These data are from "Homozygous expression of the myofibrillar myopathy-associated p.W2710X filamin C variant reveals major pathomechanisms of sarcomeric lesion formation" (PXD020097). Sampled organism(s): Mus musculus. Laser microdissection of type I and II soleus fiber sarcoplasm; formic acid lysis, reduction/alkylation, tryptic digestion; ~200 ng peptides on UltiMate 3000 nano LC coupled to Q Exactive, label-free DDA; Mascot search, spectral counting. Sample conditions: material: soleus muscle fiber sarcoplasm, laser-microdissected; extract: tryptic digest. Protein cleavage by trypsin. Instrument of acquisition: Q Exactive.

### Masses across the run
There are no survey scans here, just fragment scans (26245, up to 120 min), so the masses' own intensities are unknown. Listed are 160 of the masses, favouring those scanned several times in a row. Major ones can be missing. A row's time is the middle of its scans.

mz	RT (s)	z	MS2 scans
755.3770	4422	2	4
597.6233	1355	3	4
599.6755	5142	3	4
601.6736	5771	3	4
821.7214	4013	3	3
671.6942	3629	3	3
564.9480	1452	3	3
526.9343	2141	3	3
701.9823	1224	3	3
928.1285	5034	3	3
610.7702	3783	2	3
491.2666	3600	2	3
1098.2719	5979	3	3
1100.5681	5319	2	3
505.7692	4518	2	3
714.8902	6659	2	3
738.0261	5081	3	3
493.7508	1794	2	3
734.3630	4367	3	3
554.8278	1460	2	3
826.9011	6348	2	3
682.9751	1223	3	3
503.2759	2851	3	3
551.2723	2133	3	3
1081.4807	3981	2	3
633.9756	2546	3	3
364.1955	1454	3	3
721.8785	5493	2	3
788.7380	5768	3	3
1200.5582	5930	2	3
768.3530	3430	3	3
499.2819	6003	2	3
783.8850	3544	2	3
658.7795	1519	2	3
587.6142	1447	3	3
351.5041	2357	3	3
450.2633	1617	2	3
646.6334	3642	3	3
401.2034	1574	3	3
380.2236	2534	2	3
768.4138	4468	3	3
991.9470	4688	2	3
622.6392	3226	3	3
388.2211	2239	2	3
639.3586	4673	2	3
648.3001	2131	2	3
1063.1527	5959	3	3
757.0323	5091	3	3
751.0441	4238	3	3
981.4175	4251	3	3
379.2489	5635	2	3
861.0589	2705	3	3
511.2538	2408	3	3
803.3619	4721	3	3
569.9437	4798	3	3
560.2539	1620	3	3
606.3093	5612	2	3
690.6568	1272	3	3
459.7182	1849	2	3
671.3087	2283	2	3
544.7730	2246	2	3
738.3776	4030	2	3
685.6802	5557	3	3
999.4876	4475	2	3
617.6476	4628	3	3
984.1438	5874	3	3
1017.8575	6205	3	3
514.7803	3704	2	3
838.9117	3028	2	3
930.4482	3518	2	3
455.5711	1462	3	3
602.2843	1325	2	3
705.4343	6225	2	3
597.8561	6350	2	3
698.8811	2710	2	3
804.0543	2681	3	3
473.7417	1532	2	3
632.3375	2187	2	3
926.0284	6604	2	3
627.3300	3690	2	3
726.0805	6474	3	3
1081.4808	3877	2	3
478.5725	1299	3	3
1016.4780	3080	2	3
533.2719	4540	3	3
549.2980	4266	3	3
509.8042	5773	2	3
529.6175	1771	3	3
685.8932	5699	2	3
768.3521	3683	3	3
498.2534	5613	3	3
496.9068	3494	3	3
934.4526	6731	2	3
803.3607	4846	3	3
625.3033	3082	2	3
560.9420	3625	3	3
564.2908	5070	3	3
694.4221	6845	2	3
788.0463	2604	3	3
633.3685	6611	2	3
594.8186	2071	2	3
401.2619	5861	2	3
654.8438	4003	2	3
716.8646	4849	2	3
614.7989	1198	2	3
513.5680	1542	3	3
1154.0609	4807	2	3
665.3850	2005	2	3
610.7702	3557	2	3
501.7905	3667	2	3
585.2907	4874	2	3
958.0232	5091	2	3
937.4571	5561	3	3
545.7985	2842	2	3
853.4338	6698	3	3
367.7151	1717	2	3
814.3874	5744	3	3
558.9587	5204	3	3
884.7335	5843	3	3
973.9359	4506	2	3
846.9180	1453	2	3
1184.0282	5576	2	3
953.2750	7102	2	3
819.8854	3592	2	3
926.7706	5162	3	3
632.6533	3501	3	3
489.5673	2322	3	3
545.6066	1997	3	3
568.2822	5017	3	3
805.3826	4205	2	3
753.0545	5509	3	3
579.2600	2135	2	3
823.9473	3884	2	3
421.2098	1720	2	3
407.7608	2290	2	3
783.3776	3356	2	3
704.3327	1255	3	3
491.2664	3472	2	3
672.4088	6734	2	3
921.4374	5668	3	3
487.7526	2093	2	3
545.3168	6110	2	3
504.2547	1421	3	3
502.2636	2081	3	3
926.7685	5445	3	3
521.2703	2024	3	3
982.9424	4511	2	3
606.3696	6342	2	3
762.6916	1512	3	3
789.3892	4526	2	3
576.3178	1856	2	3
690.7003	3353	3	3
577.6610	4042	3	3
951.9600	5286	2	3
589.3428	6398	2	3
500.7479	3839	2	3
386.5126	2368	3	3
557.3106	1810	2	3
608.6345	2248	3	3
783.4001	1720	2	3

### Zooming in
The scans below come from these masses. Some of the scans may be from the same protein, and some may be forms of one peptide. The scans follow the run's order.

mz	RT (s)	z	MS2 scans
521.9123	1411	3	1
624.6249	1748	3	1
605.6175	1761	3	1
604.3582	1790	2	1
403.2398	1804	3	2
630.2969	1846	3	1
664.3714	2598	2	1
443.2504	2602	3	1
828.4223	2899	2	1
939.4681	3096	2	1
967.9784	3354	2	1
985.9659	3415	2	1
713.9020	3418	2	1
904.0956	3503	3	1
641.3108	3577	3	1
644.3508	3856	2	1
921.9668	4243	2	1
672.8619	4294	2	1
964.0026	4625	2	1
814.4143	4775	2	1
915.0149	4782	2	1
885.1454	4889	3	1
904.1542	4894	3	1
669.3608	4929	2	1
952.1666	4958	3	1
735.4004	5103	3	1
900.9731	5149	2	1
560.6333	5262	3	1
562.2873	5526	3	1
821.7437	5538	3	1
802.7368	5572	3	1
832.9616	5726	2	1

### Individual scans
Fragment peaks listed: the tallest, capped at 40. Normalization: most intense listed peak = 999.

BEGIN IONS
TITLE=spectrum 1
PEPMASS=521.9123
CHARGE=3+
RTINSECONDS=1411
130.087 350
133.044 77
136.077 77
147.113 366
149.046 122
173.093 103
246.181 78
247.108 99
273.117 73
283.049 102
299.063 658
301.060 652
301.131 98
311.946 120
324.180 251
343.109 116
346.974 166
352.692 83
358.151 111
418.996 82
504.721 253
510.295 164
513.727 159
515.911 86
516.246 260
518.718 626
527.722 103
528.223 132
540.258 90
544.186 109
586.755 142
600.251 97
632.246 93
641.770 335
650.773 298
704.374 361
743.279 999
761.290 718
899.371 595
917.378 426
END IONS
Best candidate: EAC(cam)REDVGHYTVK
Confidence: confident, 99%
Annotated peaks: 130.09: y1-NH3; 133.04: imm C(cam); 136.08: imm Y; 147.11: y1; 173.09: a2; 246.18: y2; 301.13: int HY; 324.18: y5 2+; 343.11: b3-H2O; 352.69: y6 2+; 358.15: int GHY; 510.30: y4; 515.91: prec-H2O 3+; 516.25: prec-NH3 3+; 518.72: b9-H2O 2+; 527.72: b9 2+; 528.22: b9 2+ iso1; 600.25: b10-H2O 2+; 650.77: b11-H2O 2+; 704.37: y6; 743.28: b6-H2O; 761.29: b6; 899.37: b8-H2O; 917.38: b8

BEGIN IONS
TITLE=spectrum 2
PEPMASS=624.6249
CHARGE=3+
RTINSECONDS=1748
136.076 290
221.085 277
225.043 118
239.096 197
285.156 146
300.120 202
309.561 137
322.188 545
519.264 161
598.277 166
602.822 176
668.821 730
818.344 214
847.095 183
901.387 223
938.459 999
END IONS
Best candidate: IGYSDPSDVPDKH(cam)C(cam)PK
Confidence: unlikely, 35%
Annotated peaks: 136.08: imm Y; 300.12: int SDP; 519.26: y8 2+; 598.28: y4; 668.82: y11 2+; 938.46: y7

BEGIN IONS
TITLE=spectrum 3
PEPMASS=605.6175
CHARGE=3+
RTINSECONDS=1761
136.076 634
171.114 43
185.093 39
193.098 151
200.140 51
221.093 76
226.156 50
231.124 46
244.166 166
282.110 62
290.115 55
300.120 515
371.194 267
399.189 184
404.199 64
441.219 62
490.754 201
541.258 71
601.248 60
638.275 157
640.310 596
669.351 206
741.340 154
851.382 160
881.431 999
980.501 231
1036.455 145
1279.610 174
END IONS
Best candidate: IGYSDPSDVPDKHC(cam)PK
Confidence: confident, 99%
Annotated peaks: 136.08: imm Y; 171.11: b2; 185.09: int PS; 193.10: int GY-CO; 221.09: int GY; 226.16: y2-H2O; 244.17: y2; 282.11: int SDP-H2O; 300.12: int SDP; 399.19: int PSDV; 404.20: y3; 441.22: y7 2+; 490.75: y8 2+; 541.26: y4; 638.28: int PDKHC(cam); 640.31: y11 2+; 669.35: y5; 741.34: y13 2+; 851.38: y15 2+; 881.43: y7; 980.50: y8; 1279.61: y11

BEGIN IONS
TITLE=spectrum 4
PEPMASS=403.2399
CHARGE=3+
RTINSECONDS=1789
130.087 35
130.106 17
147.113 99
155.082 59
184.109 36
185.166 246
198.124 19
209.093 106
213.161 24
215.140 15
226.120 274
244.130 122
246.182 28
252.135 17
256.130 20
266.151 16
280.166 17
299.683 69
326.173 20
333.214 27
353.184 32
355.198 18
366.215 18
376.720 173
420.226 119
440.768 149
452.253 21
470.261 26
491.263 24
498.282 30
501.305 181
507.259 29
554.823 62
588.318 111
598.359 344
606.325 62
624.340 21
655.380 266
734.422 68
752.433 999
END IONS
Best candidate: VLDKPGPPASVK
Confidence: confident, 99%
Annotated peaks: 130.09: y1-NH3; 147.11: y1; 155.08: int PG; 185.17: a2; 213.16: b2; 244.13: int DK; 246.18: y2; 252.14: int PGP; 256.13: int PAS; 266.15: int PPA; 299.68: y6 2+; 333.21: y3; 353.18: int PPAS; 355.20: int PASV; 376.72: y8 2+; 420.23: int PGPPA; 440.77: y9 2+; 452.25: int PPASV; 498.28: y10 2+; 501.31: y5; 507.26: int PGPPAS; 554.82: y11 2+; 598.36: y6; 655.38: y7; 734.42: y8-H2O; 752.43: y8

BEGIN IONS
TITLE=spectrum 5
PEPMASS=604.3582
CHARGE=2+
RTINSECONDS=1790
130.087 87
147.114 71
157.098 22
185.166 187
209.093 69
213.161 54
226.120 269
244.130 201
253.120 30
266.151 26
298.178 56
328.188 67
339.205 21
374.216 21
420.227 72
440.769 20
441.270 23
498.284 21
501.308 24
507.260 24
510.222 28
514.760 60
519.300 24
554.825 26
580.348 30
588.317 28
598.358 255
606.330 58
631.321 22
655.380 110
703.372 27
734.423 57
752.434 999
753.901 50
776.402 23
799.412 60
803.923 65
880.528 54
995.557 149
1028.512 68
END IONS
Same neutral mass as scan 4, at another charge and at about the same time. The peaks in common include that scan's y1, y5, y6, y7, y8, y9 2+, y10 2+ and y11 2+.
Best candidate: VLDKPGPPASVK
Confidence: confident, 99%
Annotated peaks: 130.09: y1-NH3; 147.11: y1; 185.17: a2; 213.16: b2; 244.13: int DK; 266.15: int PPA; 328.19: b3; 420.23: int PGPPA; 440.77: y9 2+; 498.28: y10 2+; 501.31: y5; 507.26: int PGPPAS; 554.83: y11 2+; 580.35: y6-H2O; 598.36: y6; 655.38: y7; 734.42: y8-H2O; 752.43: y8; 880.53: y9; 995.56: y10

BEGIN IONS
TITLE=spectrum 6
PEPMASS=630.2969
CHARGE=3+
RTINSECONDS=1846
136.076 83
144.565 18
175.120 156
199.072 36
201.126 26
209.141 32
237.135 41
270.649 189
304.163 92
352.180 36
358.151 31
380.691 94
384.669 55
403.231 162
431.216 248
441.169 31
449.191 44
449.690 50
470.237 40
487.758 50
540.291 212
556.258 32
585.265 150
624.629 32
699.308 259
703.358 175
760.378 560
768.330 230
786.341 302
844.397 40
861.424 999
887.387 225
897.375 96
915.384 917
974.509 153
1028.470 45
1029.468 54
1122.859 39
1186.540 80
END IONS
Best candidate: RPTDDGGSEITGYHVER
Confidence: confident, 99%
Annotated peaks: 136.08: imm Y; 175.12: y1; 237.14: b2-NH3; 270.65: y4 2+; 304.16: y2; 352.18: y5 2+; 358.15: int GYH; 380.69: y6 2+; 384.67: b8-H2O 2+; 403.23: y3; 431.22: y7 2+; 449.19: b9-H2O 2+; 449.69: b9-H2O 2+ iso1; 470.24: b4; 487.76: y8 2+; 540.29: y4; 556.26: b11-H2O 2+; 585.27: b5; 624.63: prec-NH3 3+; 699.31: b7; 703.36: y5; 760.38: y6; 768.33: b8-H2O; 786.34: b8; 844.40: y7-NH3; 861.42: y7; 887.39: a9; 897.38: b9-H2O; 915.38: b9; 974.51: y8; 1028.47: b10; 1029.47: b10 iso1; 1186.54: b12

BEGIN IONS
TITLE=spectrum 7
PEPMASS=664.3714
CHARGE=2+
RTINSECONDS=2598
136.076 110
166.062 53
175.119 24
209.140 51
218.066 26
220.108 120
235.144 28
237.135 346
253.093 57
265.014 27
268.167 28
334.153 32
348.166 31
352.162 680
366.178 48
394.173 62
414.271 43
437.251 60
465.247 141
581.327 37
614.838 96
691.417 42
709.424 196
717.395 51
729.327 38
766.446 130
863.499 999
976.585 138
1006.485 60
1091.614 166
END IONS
Best candidate: VHDIPGPPTGPIK
Confidence: confident, 99%
Annotated peaks: 209.14: a2; 237.14: b2; 253.09: int HD; 268.17: int IPG; 334.15: b3-H2O; 352.16: b3; 366.18: int HDI; 414.27: y4; 437.25: a4; 465.25: b4; 614.84: y12 2+; 691.42: y7-H2O; 709.42: y7; 766.45: y8; 863.50: y9; 976.59: y10; 1091.61: y11

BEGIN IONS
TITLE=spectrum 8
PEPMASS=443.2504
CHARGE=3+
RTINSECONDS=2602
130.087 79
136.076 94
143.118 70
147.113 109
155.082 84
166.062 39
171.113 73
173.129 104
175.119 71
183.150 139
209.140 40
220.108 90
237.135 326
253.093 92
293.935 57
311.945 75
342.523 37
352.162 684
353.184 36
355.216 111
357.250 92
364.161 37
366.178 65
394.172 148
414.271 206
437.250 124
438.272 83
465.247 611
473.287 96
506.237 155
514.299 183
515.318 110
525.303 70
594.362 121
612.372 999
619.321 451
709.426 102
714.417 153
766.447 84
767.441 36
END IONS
Same neutral mass as scan 7, at another charge and at about the same time. The peaks in common include scan 7's b2, b3, b4, y4, y7 and y8.
Best candidate: VHDIPGPPTGPIK
Confidence: confident, 99%
Annotated peaks: 130.09: y1-NH3; 147.11: y1; 155.08: int PG; 209.14: a2; 237.14: b2; 253.09: int HD; 352.16: b3; 353.18: int GPPT; 355.22: y7 2+; 357.25: y3; 366.18: int HDI; 414.27: y4; 437.25: prec-H2O 3+; 465.25: b4; 515.32: y5; 594.36: y6-H2O; 612.37: y6; 619.32: b6; 709.43: y7; 766.45: y8

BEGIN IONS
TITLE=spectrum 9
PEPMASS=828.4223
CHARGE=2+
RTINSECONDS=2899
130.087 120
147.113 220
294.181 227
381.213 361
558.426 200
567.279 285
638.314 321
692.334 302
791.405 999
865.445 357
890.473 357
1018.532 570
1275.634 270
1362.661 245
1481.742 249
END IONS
Best candidate: (cam)-YRDTVVVQAGESFK
Confidence: likely, 70%
Annotated peaks: 130.09: y1-NH3; 147.11: y1; 294.18: y2; 381.21: y3; 567.28: y5; 638.31: y6; 692.33: b5; 791.41: b6; 865.45: y8; 890.47: b7; 1018.53: b8; 1275.63: b11; 1362.66: b12

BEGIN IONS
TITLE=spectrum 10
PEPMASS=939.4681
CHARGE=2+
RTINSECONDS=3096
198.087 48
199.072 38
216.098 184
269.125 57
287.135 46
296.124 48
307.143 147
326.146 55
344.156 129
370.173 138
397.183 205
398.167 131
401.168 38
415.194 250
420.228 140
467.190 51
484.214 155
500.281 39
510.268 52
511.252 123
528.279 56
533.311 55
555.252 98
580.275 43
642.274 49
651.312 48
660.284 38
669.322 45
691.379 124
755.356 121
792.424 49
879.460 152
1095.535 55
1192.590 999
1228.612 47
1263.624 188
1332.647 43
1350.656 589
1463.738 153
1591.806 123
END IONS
Best candidate: NTAGAISAPSESTGTIIC(cam)K
Confidence: confident, 99%
Annotated peaks: 198.09: b2-H2O; 199.07: b2-NH3; 216.10: b2; 269.13: b3-H2O; 287.14: b3; 307.14: y2; 326.15: b4-H2O; 344.16: b4; 397.18: b5-H2O; 398.17: b5-NH3; 401.17: int PSES; 415.19: b5; 420.23: y3; 500.28: a6; 510.27: b6-H2O; 511.25: b6-NH3; 528.28: b6; 533.31: y4; 669.32: b8-NH3; 691.38: y6; 792.42: y7; 879.46: y8; 1095.54: y10; 1192.59: y11; 1263.62: y12; 1332.65: y13-H2O; 1350.66: y13; 1463.74: y14; 1591.81: y16

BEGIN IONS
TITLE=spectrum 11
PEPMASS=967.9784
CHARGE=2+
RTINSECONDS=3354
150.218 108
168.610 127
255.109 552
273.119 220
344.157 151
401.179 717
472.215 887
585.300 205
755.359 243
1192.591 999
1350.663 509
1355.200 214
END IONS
Best candidate: (cam)-NTAGAISAPSESTGTIIC(cam)K
Confidence: possible, 40%
Annotated peaks: 255.11: b2-H2O; 273.12: b2; 344.16: b3; 401.18: b4; 472.22: b5; 585.30: b6; 1192.59: y11; 1350.66: y13

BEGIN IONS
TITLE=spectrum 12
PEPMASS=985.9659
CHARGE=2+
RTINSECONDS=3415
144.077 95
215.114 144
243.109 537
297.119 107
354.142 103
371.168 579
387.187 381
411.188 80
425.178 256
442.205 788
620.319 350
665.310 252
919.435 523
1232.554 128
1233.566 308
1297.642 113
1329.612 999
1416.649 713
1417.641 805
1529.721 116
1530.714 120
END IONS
Best candidate: (cam)-NAAGAISPPSEPSDAITC(cam)R
Confidence: unlikely, 30%
Annotated peaks: 144.08: a1; 215.11: a2; 243.11: b2; 297.12: b3-NH3; 354.14: b4-NH3; 371.17: b4; 387.19: int SDAI; 411.19: int PPSE; 425.18: b5-NH3; 442.21: b5; 620.32: y5; 665.31: y12 2+; 919.44: y8; 1232.55: y11; 1329.61: y12; 1416.65: y13; 1417.64: y13 iso1; 1529.72: y14; 1530.71: y14 iso1

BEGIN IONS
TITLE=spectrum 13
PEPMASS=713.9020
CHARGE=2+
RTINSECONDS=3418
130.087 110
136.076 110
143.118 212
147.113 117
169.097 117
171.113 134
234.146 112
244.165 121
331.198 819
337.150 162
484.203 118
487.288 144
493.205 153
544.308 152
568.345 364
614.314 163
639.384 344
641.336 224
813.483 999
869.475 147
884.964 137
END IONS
Best candidate: VSAENIVGIGK(fo)PSK
Confidence: possible, 40%
Annotated peaks: 130.09: y1-NH3; 143.12: int GI-CO; 147.11: y1; 169.10: b2-H2O; 171.11: int GI; 234.15: y2; 331.20: y3; 484.20: b5-NH3; 487.29: y4; 544.31: y5; 614.31: b6; 639.38: y6-H2O; 813.48: y8

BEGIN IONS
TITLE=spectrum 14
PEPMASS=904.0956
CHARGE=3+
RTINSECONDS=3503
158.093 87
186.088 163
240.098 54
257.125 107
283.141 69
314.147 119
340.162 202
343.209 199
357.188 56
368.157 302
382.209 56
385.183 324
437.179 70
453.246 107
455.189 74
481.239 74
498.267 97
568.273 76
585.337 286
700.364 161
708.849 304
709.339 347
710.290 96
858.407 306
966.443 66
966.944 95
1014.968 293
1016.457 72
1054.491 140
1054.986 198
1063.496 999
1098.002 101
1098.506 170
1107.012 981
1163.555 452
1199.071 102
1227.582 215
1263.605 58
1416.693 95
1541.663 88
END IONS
Best candidate: NAAGAISPPSEPSDAITC(cam)RDDLEAPR
Confidence: probable, 90%
Annotated peaks: 158.09: a2; 186.09: b2; 240.10: b3-NH3; 257.13: b3; 314.15: b4; 343.21: y3; 357.19: a5; 368.16: b5-NH3; 385.18: b5; 481.24: b6-NH3; 498.27: b6; 568.27: b7-NH3; 585.34: y5; 700.36: y6; 708.85: y12 2+; 858.41: y15 2+; 966.44: y17 2+; 966.94: y17 2+ iso1; 1014.97: y18 2+; 1054.99: y19-NH3 2+; 1098.00: y20-H2O 2+; 1098.51: y20-NH3 2+; 1107.01: y20 2+; 1163.56: y21 2+; 1199.07: y22 2+; 1227.58: y23 2+; 1416.69: y12

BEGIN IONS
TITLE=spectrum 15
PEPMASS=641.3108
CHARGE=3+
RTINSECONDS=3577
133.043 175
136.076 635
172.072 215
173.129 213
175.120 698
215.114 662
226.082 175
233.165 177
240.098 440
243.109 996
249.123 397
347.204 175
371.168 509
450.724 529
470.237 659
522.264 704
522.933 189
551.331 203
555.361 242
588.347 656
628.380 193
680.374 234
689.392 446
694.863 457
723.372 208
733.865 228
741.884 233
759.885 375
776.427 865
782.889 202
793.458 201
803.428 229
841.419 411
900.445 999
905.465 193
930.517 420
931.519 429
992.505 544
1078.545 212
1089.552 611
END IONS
Best candidate: (cam)-NAAGVFSEPSESTGAITAR
Confidence: probable, 90%
Annotated peaks: 172.07: b1; 175.12: y1; 215.11: a2; 226.08: b2-NH3; 243.11: b2; 347.20: y3; 371.17: b4; 470.24: b5; 588.35: y6; 689.39: y7; 776.43: y8; 905.47: y9; 992.51: y10; 1089.55: y11

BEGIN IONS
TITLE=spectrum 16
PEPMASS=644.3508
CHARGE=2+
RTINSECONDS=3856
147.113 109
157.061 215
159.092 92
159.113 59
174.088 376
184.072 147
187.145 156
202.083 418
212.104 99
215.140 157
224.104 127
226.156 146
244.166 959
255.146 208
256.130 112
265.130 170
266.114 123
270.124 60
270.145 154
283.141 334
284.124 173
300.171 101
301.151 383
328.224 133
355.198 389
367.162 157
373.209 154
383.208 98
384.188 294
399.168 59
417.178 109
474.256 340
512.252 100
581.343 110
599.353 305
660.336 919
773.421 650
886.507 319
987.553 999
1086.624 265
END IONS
Best candidate: NSVTLIWTEPK
Confidence: confident, 99%
Annotated peaks: 147.11: y1; 159.09: imm W; 174.09: a2; 184.07: b2-H2O; 187.15: int TL-CO; 202.08: b2; 215.14: int TL; 226.16: y2-H2O; 244.17: y2; 283.14: b3-H2O; 284.12: b3-NH3; 300.17: int IW; 301.15: b3; 328.22: int TLI; 355.20: y3-H2O; 373.21: y3; 384.19: b4-H2O; 399.17: int WTE-H2O; 417.18: int WTE; 474.26: y4; 660.34: y5; 773.42: y6; 886.51: y7; 987.55: y8; 1086.62: y9

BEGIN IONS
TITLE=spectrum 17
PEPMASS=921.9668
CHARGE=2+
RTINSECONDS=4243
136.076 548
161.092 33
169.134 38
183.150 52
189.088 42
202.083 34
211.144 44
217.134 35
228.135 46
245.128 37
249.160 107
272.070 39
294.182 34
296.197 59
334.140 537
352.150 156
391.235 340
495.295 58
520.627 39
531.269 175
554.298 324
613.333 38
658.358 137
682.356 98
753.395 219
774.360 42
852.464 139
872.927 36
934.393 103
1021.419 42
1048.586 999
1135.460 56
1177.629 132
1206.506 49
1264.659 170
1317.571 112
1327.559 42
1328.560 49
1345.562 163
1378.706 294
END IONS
Best candidate: STYLNSEPVVAQYPFK
Confidence: confident, 99%
Annotated peaks: 136.08: imm Y; 161.09: a2; 189.09: b2; 202.08: int NS; 217.13: int PF-CO; 228.14: int LN; 245.13: int PF; 294.18: y2; 296.20: int PVV; 334.14: b3-H2O; 352.15: b3; 391.24: y3; 495.30: int PVVAQ; 554.30: y4; 658.36: int PVVAQY; 682.36: y5; 753.40: y6; 852.46: y7; 1048.59: y9; 1177.63: y10; 1264.66: y11; 1378.71: y12

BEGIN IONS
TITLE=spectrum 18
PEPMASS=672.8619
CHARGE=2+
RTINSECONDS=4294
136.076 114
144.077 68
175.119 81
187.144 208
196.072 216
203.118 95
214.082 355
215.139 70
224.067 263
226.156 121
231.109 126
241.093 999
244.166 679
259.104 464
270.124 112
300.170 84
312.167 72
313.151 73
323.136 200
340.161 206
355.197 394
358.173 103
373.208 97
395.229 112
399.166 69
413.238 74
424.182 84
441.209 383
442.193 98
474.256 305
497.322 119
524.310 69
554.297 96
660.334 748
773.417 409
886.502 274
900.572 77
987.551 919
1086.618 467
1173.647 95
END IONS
Relative to scan 16, this peptide measures about 57.02 Da heavier. Recurring here: scan 16's y2, y3, y4, y5, y6, y7, y8 and y9. Moved by the same mass: scan 16's b2 to 259.10, b3 to 358.17.
Best candidate: (cam)-NSVTLIWTEPK
Confidence: probable, 90%
Annotated peaks: 144.08: a1; 187.14: int TL-CO; 215.14: int TL; 226.16: y2-H2O; 231.11: a2; 241.09: b2-H2O; 244.17: y2; 259.10: b2; 300.17: int IW; 340.16: b3-H2O; 355.20: y3-H2O; 358.17: b3; 373.21: y3; 441.21: b4-H2O; 442.19: b4-NH3; 474.26: y4; 554.30: b5-H2O; 660.33: y5; 773.42: y6; 886.50: y7; 987.55: y8; 1086.62: y9; 1173.65: y10

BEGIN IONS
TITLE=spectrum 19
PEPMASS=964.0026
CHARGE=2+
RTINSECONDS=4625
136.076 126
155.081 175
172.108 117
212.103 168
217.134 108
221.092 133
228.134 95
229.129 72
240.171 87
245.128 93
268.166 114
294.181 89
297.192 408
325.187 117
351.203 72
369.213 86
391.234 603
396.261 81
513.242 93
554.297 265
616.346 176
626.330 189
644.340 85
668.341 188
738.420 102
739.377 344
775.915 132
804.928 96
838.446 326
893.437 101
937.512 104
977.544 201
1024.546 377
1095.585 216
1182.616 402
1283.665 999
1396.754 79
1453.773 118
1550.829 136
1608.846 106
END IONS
Best candidate: YGVGPGITSASVVANYPFK
Confidence: confident, 99%
Annotated peaks: 136.08: imm Y; 155.08: int GP; 212.10: int GPG; 217.13: int PF-CO; 221.09: b2; 245.13: int PF; 268.17: int PGI; 294.18: y2; 325.19: int GPGI; 369.21: int PGIT; 391.23: y3; 513.24: b6-H2O; 554.30: y4; 616.35: a7; 626.33: b7-H2O; 644.34: b7; 668.34: y5; 739.38: y6; 775.92: y15 2+; 838.45: y7; 937.51: y8; 1024.55: y9; 1095.59: y10; 1182.62: y11; 1283.67: y12; 1396.75: y13; 1453.77: y14; 1550.83: y15

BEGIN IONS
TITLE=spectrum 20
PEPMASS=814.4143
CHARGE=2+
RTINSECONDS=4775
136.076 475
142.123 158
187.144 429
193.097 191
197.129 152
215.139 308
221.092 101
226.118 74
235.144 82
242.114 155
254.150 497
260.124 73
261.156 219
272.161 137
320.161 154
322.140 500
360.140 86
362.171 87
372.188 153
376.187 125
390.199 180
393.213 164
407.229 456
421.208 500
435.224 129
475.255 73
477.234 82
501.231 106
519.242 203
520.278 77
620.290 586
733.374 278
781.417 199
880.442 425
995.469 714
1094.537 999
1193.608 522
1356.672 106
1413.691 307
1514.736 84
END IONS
Best candidate: ITGYVVDFLTEENK
Confidence: confident, 99%
Annotated peaks: 136.08: imm Y; 187.14: a2; 193.10: int GY-CO; 197.13: b2-H2O; 215.14: b2; 221.09: int GY; 254.15: b3-H2O; 261.16: y2; 272.16: b3; 320.16: int GYV; 322.14: int TGY; 360.14: int TEE; 362.17: int VDF; 372.19: y3-H2O; 376.19: int DFL; 390.20: y3; 407.23: a4; 421.21: int TGYV; 435.22: b4; 475.26: int VDFL; 477.23: int YVVD; 501.23: y4-H2O; 519.24: y4; 620.29: y5; 733.37: y6; 880.44: y7; 995.47: y8; 1094.54: y9; 1193.61: y10; 1356.67: y11; 1413.69: y12; 1514.74: y13

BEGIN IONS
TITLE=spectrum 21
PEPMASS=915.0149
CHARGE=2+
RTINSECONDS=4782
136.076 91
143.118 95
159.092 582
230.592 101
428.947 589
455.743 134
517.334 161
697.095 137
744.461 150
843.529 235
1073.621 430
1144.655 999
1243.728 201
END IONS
Best candidate: LAWTNVATEVQVTK(fo)LK
Confidence: unlikely, 35%
Annotated peaks: 159.09: imm W; 517.33: y4; 744.46: y6; 843.53: y7; 1073.62: y9; 1144.66: y10; 1243.73: y11

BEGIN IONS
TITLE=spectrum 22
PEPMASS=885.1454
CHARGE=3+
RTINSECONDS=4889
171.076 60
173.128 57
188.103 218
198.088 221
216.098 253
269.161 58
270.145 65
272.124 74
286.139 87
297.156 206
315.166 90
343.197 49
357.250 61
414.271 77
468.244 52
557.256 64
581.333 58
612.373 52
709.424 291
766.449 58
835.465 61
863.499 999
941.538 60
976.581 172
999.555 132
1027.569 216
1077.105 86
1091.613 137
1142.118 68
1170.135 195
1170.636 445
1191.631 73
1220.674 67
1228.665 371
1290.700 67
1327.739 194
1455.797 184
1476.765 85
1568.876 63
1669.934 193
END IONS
Relative to scan 8, the neutral mass is about 1325.68 Da heavier. Recurring here: scan 8's y3, y4, y6, y7 and y8.
Best candidate: NTVGEVGDVITIQVHDIPGPPTGPIK
Confidence: confident, 99%
Annotated peaks: 188.10: a2; 198.09: b2-H2O; 216.10: b2; 272.12: int VGD; 286.14: int VGE; 297.16: b3-H2O; 315.17: b3; 343.20: int TIQ; 357.25: y3; 414.27: y4; 612.37: y6; 709.42: y7; 766.45: y8; 835.47: y16 2+; 863.50: y9; 941.54: y18 2+; 976.58: y10; 1027.57: y20 2+; 1077.11: y21 2+; 1091.61: y11; 1170.14: y23 2+; 1170.64: y23 2+ iso1; 1228.67: y12; 1327.74: y13; 1455.80: y14; 1568.88: y15; 1669.93: y16

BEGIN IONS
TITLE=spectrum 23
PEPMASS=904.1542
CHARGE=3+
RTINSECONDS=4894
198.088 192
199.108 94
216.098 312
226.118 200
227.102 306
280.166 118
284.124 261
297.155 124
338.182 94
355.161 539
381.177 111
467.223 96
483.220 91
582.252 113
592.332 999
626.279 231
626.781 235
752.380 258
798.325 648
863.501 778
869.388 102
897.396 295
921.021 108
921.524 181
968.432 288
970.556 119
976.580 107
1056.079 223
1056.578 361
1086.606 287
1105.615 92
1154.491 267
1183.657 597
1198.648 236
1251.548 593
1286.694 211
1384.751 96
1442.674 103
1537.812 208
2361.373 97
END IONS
Best candidate: NTVGEVGDVITIQVH(cam)DIPGPPTGPIK
Confidence: unlikely, 25%
Runners-up: NTVGEVGD(cam)VITIQVHDIPGPPTGPIK (unlikely, 5%)
Annotated peaks (top candidate): 198.09: b2-H2O; 216.10: b2; 297.16: b3-H2O; 355.16: b4-NH3; 483.22: b5-H2O; 863.50: y9; 976.58: y10; 1056.08: y20 2+; 1056.58: y20 2+ iso1; 1105.62: y21 2+; 1384.75: y13

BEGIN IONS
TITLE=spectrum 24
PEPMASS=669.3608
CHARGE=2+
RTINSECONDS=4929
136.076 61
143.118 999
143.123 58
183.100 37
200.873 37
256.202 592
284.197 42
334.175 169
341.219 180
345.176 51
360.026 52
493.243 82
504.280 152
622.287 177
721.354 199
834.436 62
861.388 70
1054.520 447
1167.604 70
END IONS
Best candidate: (cam)-ILGYIVEMQSK
Confidence: probable, 90%
Annotated peaks: 136.08: imm Y; 143.12: a1; 256.20: a2; 284.20: b2; 334.18: int LGY; 341.22: b3; 345.18: y3-NH3; 493.24: y4; 504.28: b4; 622.29: y5; 721.35: y6; 834.44: y7; 1054.52: y9; 1167.60: y10

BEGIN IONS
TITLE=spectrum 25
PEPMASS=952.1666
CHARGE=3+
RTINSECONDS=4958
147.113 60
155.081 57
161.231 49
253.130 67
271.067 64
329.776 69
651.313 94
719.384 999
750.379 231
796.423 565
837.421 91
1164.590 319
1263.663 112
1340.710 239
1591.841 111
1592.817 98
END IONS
Best candidate: EEHVK(fo)VSVLDVPGPPGPIEISNVSAEK
Confidence: unlikely, 30%
Runners-up: (fo)-EEHVKVSVLDVPGPPGPIEISNVSAEK (unlikely, 10%)
Annotated peaks (top candidate): 147.11: y1; 155.08: int PG; 651.31: b5; 719.38: y14 2+; 750.38: b6; 796.42: y16 2+; 837.42: b7; 1164.59: b10; 1263.66: b11; 1340.71: y13; 1591.84: y16

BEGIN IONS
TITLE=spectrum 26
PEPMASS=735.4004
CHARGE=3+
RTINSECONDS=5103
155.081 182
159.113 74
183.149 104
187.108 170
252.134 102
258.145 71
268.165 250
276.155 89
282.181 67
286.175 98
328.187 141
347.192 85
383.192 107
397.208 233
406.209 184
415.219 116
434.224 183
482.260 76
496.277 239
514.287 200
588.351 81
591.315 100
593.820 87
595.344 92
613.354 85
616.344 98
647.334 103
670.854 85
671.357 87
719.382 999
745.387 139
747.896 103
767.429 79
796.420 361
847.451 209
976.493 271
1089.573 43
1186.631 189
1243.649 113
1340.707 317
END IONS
Best candidate: VSVLDVPGPPGPIEISNVSAEK
Confidence: confident, 99%
Annotated peaks: 155.08: int PG; 159.11: a2; 187.11: b2; 252.13: int PGP; 258.15: y2-H2O; 268.17: b3-H2O; 276.16: y2; 286.18: b3; 328.19: int VLD; 347.19: y3; 397.21: int GPIE; 406.21: int PGPPG; 415.22: int SVLD; 434.22: y4; 496.28: b5-H2O; 514.29: b5; 591.32: int PPGPIE; 593.82: y11 2+; 595.34: b6-H2O; 613.35: b6; 647.33: y6; 670.85: y13 2+; 671.36: y13 2+ iso1; 719.38: y14 2+; 747.90: y15 2+; 767.43: b8; 796.42: y16 2+; 847.45: y8; 976.49: y9; 1089.57: y10; 1186.63: y11; 1243.65: y12; 1340.71: y13

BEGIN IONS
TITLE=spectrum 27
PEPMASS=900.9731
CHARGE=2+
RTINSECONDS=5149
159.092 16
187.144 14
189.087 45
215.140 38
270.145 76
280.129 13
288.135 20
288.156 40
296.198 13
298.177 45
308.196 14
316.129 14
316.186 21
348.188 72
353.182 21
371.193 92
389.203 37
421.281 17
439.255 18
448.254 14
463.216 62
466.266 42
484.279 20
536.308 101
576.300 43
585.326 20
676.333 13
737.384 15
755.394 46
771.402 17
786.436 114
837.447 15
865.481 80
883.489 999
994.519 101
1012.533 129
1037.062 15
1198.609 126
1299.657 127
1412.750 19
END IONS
Best candidate: TSVTLTWEPPLLDGGSK
Confidence: confident, 99%
Annotated peaks: 159.09: imm W; 187.14: int TL-CO; 189.09: b2; 215.14: int TL; 270.15: b3-H2O; 288.14: int TW; 288.16: b3; 298.18: int TLT-H2O; 308.20: int PPL; 316.13: int WE; 316.19: int TLT; 348.19: y4; 371.19: b4-H2O; 389.20: b4; 421.28: int PPLL; 439.26: int PLLD; 463.22: y5; 484.28: b5-H2O; 536.31: int PPLLD; 576.30: y6; 585.33: b6-H2O; 771.40: b7-H2O; 786.44: y8; 865.48: y9-H2O; 883.49: y9; 994.52: y10-H2O; 1012.53: y10; 1198.61: y11; 1299.66: y12; 1412.75: y13

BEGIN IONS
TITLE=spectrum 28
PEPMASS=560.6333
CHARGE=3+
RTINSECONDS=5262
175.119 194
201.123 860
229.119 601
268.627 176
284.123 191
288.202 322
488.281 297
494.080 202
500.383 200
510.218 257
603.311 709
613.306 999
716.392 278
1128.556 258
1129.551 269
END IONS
Best candidate: DILIPPEGELDAELR
Confidence: confident, 99%
Annotated peaks: 175.12: y1; 201.12: a2; 229.12: b2; 284.12: int PEG; 288.20: y2; 488.28: y4; 510.22: int PPEGE; 603.31: y5; 613.31: y11 2+; 716.39: y6; 1128.56: y10; 1129.55: y10 iso1

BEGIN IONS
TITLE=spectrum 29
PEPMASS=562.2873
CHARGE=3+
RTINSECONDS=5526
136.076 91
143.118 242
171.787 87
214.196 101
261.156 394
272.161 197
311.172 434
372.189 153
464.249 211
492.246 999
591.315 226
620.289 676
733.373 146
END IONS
Best candidate: (cam)-ITGYVVDFLTEENK
Confidence: possible, 40%
Annotated peaks: 136.08: imm Y; 143.12: a1; 261.16: y2; 272.16: b2; 311.17: b3-H2O; 372.19: y3-H2O; 464.25: a4; 492.25: b4; 591.32: b5; 620.29: y5; 733.37: y6

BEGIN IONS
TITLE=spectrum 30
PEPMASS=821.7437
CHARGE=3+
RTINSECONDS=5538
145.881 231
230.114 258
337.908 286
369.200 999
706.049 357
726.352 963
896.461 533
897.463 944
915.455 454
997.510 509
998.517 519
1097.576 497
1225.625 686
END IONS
Best candidate: ASFTNIIDTQFEVTGLLEDH(cam)R
Confidence: possible, 40%
Annotated peaks: 230.11: int TQ; 369.20: y2; 726.35: y5; 896.46: y7; 915.46: y15 2+; 997.51: y8; 998.52: y8 iso1; 1225.63: y10

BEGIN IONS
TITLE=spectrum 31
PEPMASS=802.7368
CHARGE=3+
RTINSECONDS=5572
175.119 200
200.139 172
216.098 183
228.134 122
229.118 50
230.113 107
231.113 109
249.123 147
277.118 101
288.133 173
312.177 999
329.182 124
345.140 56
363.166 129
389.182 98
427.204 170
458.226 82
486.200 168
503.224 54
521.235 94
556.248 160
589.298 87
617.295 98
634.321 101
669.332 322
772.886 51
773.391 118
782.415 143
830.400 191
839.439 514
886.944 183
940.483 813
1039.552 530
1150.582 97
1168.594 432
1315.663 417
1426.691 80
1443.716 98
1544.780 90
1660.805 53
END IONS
Best candidate: ASFTNIIDTQFEVTGLLEDHR
Confidence: confident, 99%
Annotated peaks: 175.12: y1; 200.14: int NI-CO; 216.10: int TN; 228.13: int NI; 229.12: int ID; 230.11: int TQ; 231.11: int FT-H2O; 249.12: int FT; 277.12: int FE; 288.13: b3-H2O; 312.18: y2; 329.18: int TNI; 345.14: int DTQ; 363.17: int FTN; 389.18: b4-H2O; 427.20: y3; 458.23: int IDTQ; 503.22: b5-H2O; 521.24: b5; 556.25: y4; 617.30: b6-NH3; 634.32: b6; 669.33: y5; 772.89: y13 2+; 782.42: y6; 830.40: y14 2+; 839.44: y7; 886.94: y15 2+; 940.48: y8; 1039.55: y9; 1150.58: y10-H2O; 1168.59: y10; 1315.66: y11; 1426.69: y12-NH3; 1443.72: y12; 1544.78: y13

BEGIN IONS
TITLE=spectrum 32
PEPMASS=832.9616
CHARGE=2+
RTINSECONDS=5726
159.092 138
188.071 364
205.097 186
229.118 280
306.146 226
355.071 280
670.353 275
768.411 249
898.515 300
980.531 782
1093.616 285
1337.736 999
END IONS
Best candidate: IDVPFIGRPPPAVTW
Confidence: confident, 99%
Annotated peaks: 159.09: imm W; 205.10: y1; 229.12: b2; 306.15: y2; 670.35: y6; 898.52: b8; 980.53: y9; 1093.62: y10; 1337.74: y12

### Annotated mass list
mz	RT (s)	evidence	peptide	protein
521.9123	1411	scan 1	EAC(cam)REDVGHYTVK	Ttn
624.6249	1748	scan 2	IGYSDPSDVPDKH(cam)C(cam)PK (only a guess)	Ttn, if the peptide is right
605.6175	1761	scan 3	IGYSDPSDVPDKHC(cam)PK	Ttn
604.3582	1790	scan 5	VLDKPGPPASVK	Ttn
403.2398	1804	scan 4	VLDKPGPPASVK	Ttn
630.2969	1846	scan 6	RPTDDGGSEITGYHVER	Ttn
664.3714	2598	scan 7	VHDIPGPPTGPIK	Ttn
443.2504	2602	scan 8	VHDIPGPPTGPIK	Ttn
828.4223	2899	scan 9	(cam)-YRDTVVVQAGESFK (uncertain)	Ttn, if the peptide is right
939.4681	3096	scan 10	NTAGAISAPSESTGTIIC(cam)K	Ttn
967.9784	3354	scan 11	(cam)-NTAGAISAPSESTGTIIC(cam)K (only a guess)	Ttn, if the peptide is right
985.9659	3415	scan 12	(cam)-NAAGAISPPSEPSDAITC(cam)R (only a guess)	Ttn, if the peptide is right
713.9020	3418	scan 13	VSAENIVGIGK(fo)PSK (only a guess)	Ttn, if the peptide is right
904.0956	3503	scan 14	NAAGAISPPSEPSDAITC(cam)RDDLEAPR	Ttn
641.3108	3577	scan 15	(cam)-NAAGVFSEPSESTGAITAR	Ttn
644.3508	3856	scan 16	NSVTLIWTEPK	Ttn
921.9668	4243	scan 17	STYLNSEPVVAQYPFK	Ttn
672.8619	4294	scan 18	(cam)-NSVTLIWTEPK	Ttn
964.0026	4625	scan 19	YGVGPGITSASVVANYPFK	Ttn
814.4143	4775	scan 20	ITGYVVDFLTEENK	Ttn
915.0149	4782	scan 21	LAWTNVATEVQVTK(fo)LK (only a guess)	Ttn, if the peptide is right
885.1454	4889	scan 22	NTVGEVGDVITIQVHDIPGPPTGPIK	Ttn
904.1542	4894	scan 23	NTVGEVGDVITIQVH(cam)DIPGPPTGPIK (only a guess)	Ttn, if the peptide is right
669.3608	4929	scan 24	(cam)-ILGYIVEMQSK	Ttn
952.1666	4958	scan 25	EEHVK(fo)VSVLDVPGPPGPIEISNVSAEK (only a guess)	Ttn, if the peptide is right
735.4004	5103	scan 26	VSVLDVPGPPGPIEISNVSAEK	Ttn
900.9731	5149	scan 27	TSVTLTWEPPLLDGGSK	Ttn
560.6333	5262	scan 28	DILIPPEGELDAELR	Ttn
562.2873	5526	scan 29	(cam)-ITGYVVDFLTEENK (only a guess)	Ttn, if the peptide is right
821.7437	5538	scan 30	ASFTNIIDTQFEVTGLLEDH(cam)R (only a guess)	Ttn, if the peptide is right
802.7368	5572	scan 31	ASFTNIIDTQFEVTGLLEDHR	Ttn
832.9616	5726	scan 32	IDVPFIGRPPPAVTW	Ttn

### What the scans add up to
- Scans 1, 3, 4, 5, 6, 7, 8, 10, 14, 15, 16, 17, 18, 19, 20, 22, 24, 26, 27, 28, 31 and 32: 19 peptides of Titin (Ttn, A2ASS6). These scans cover residues 21174-21185, 21459-21489, 21704-21717, 22077-22087, 22141-22159, 22256-22277, 22383-22399, 22931-22956, 23028-23046, 23224-23249, 23755-23771, 23869-23879, 23956-23970, 23998-24010, 24113-24128, 24277-24297 and 24306-24324 of its 35213 residues. Scans 2, 9, 11, 12, 13, 21, 23, 25, 29 and 30 may belong here too.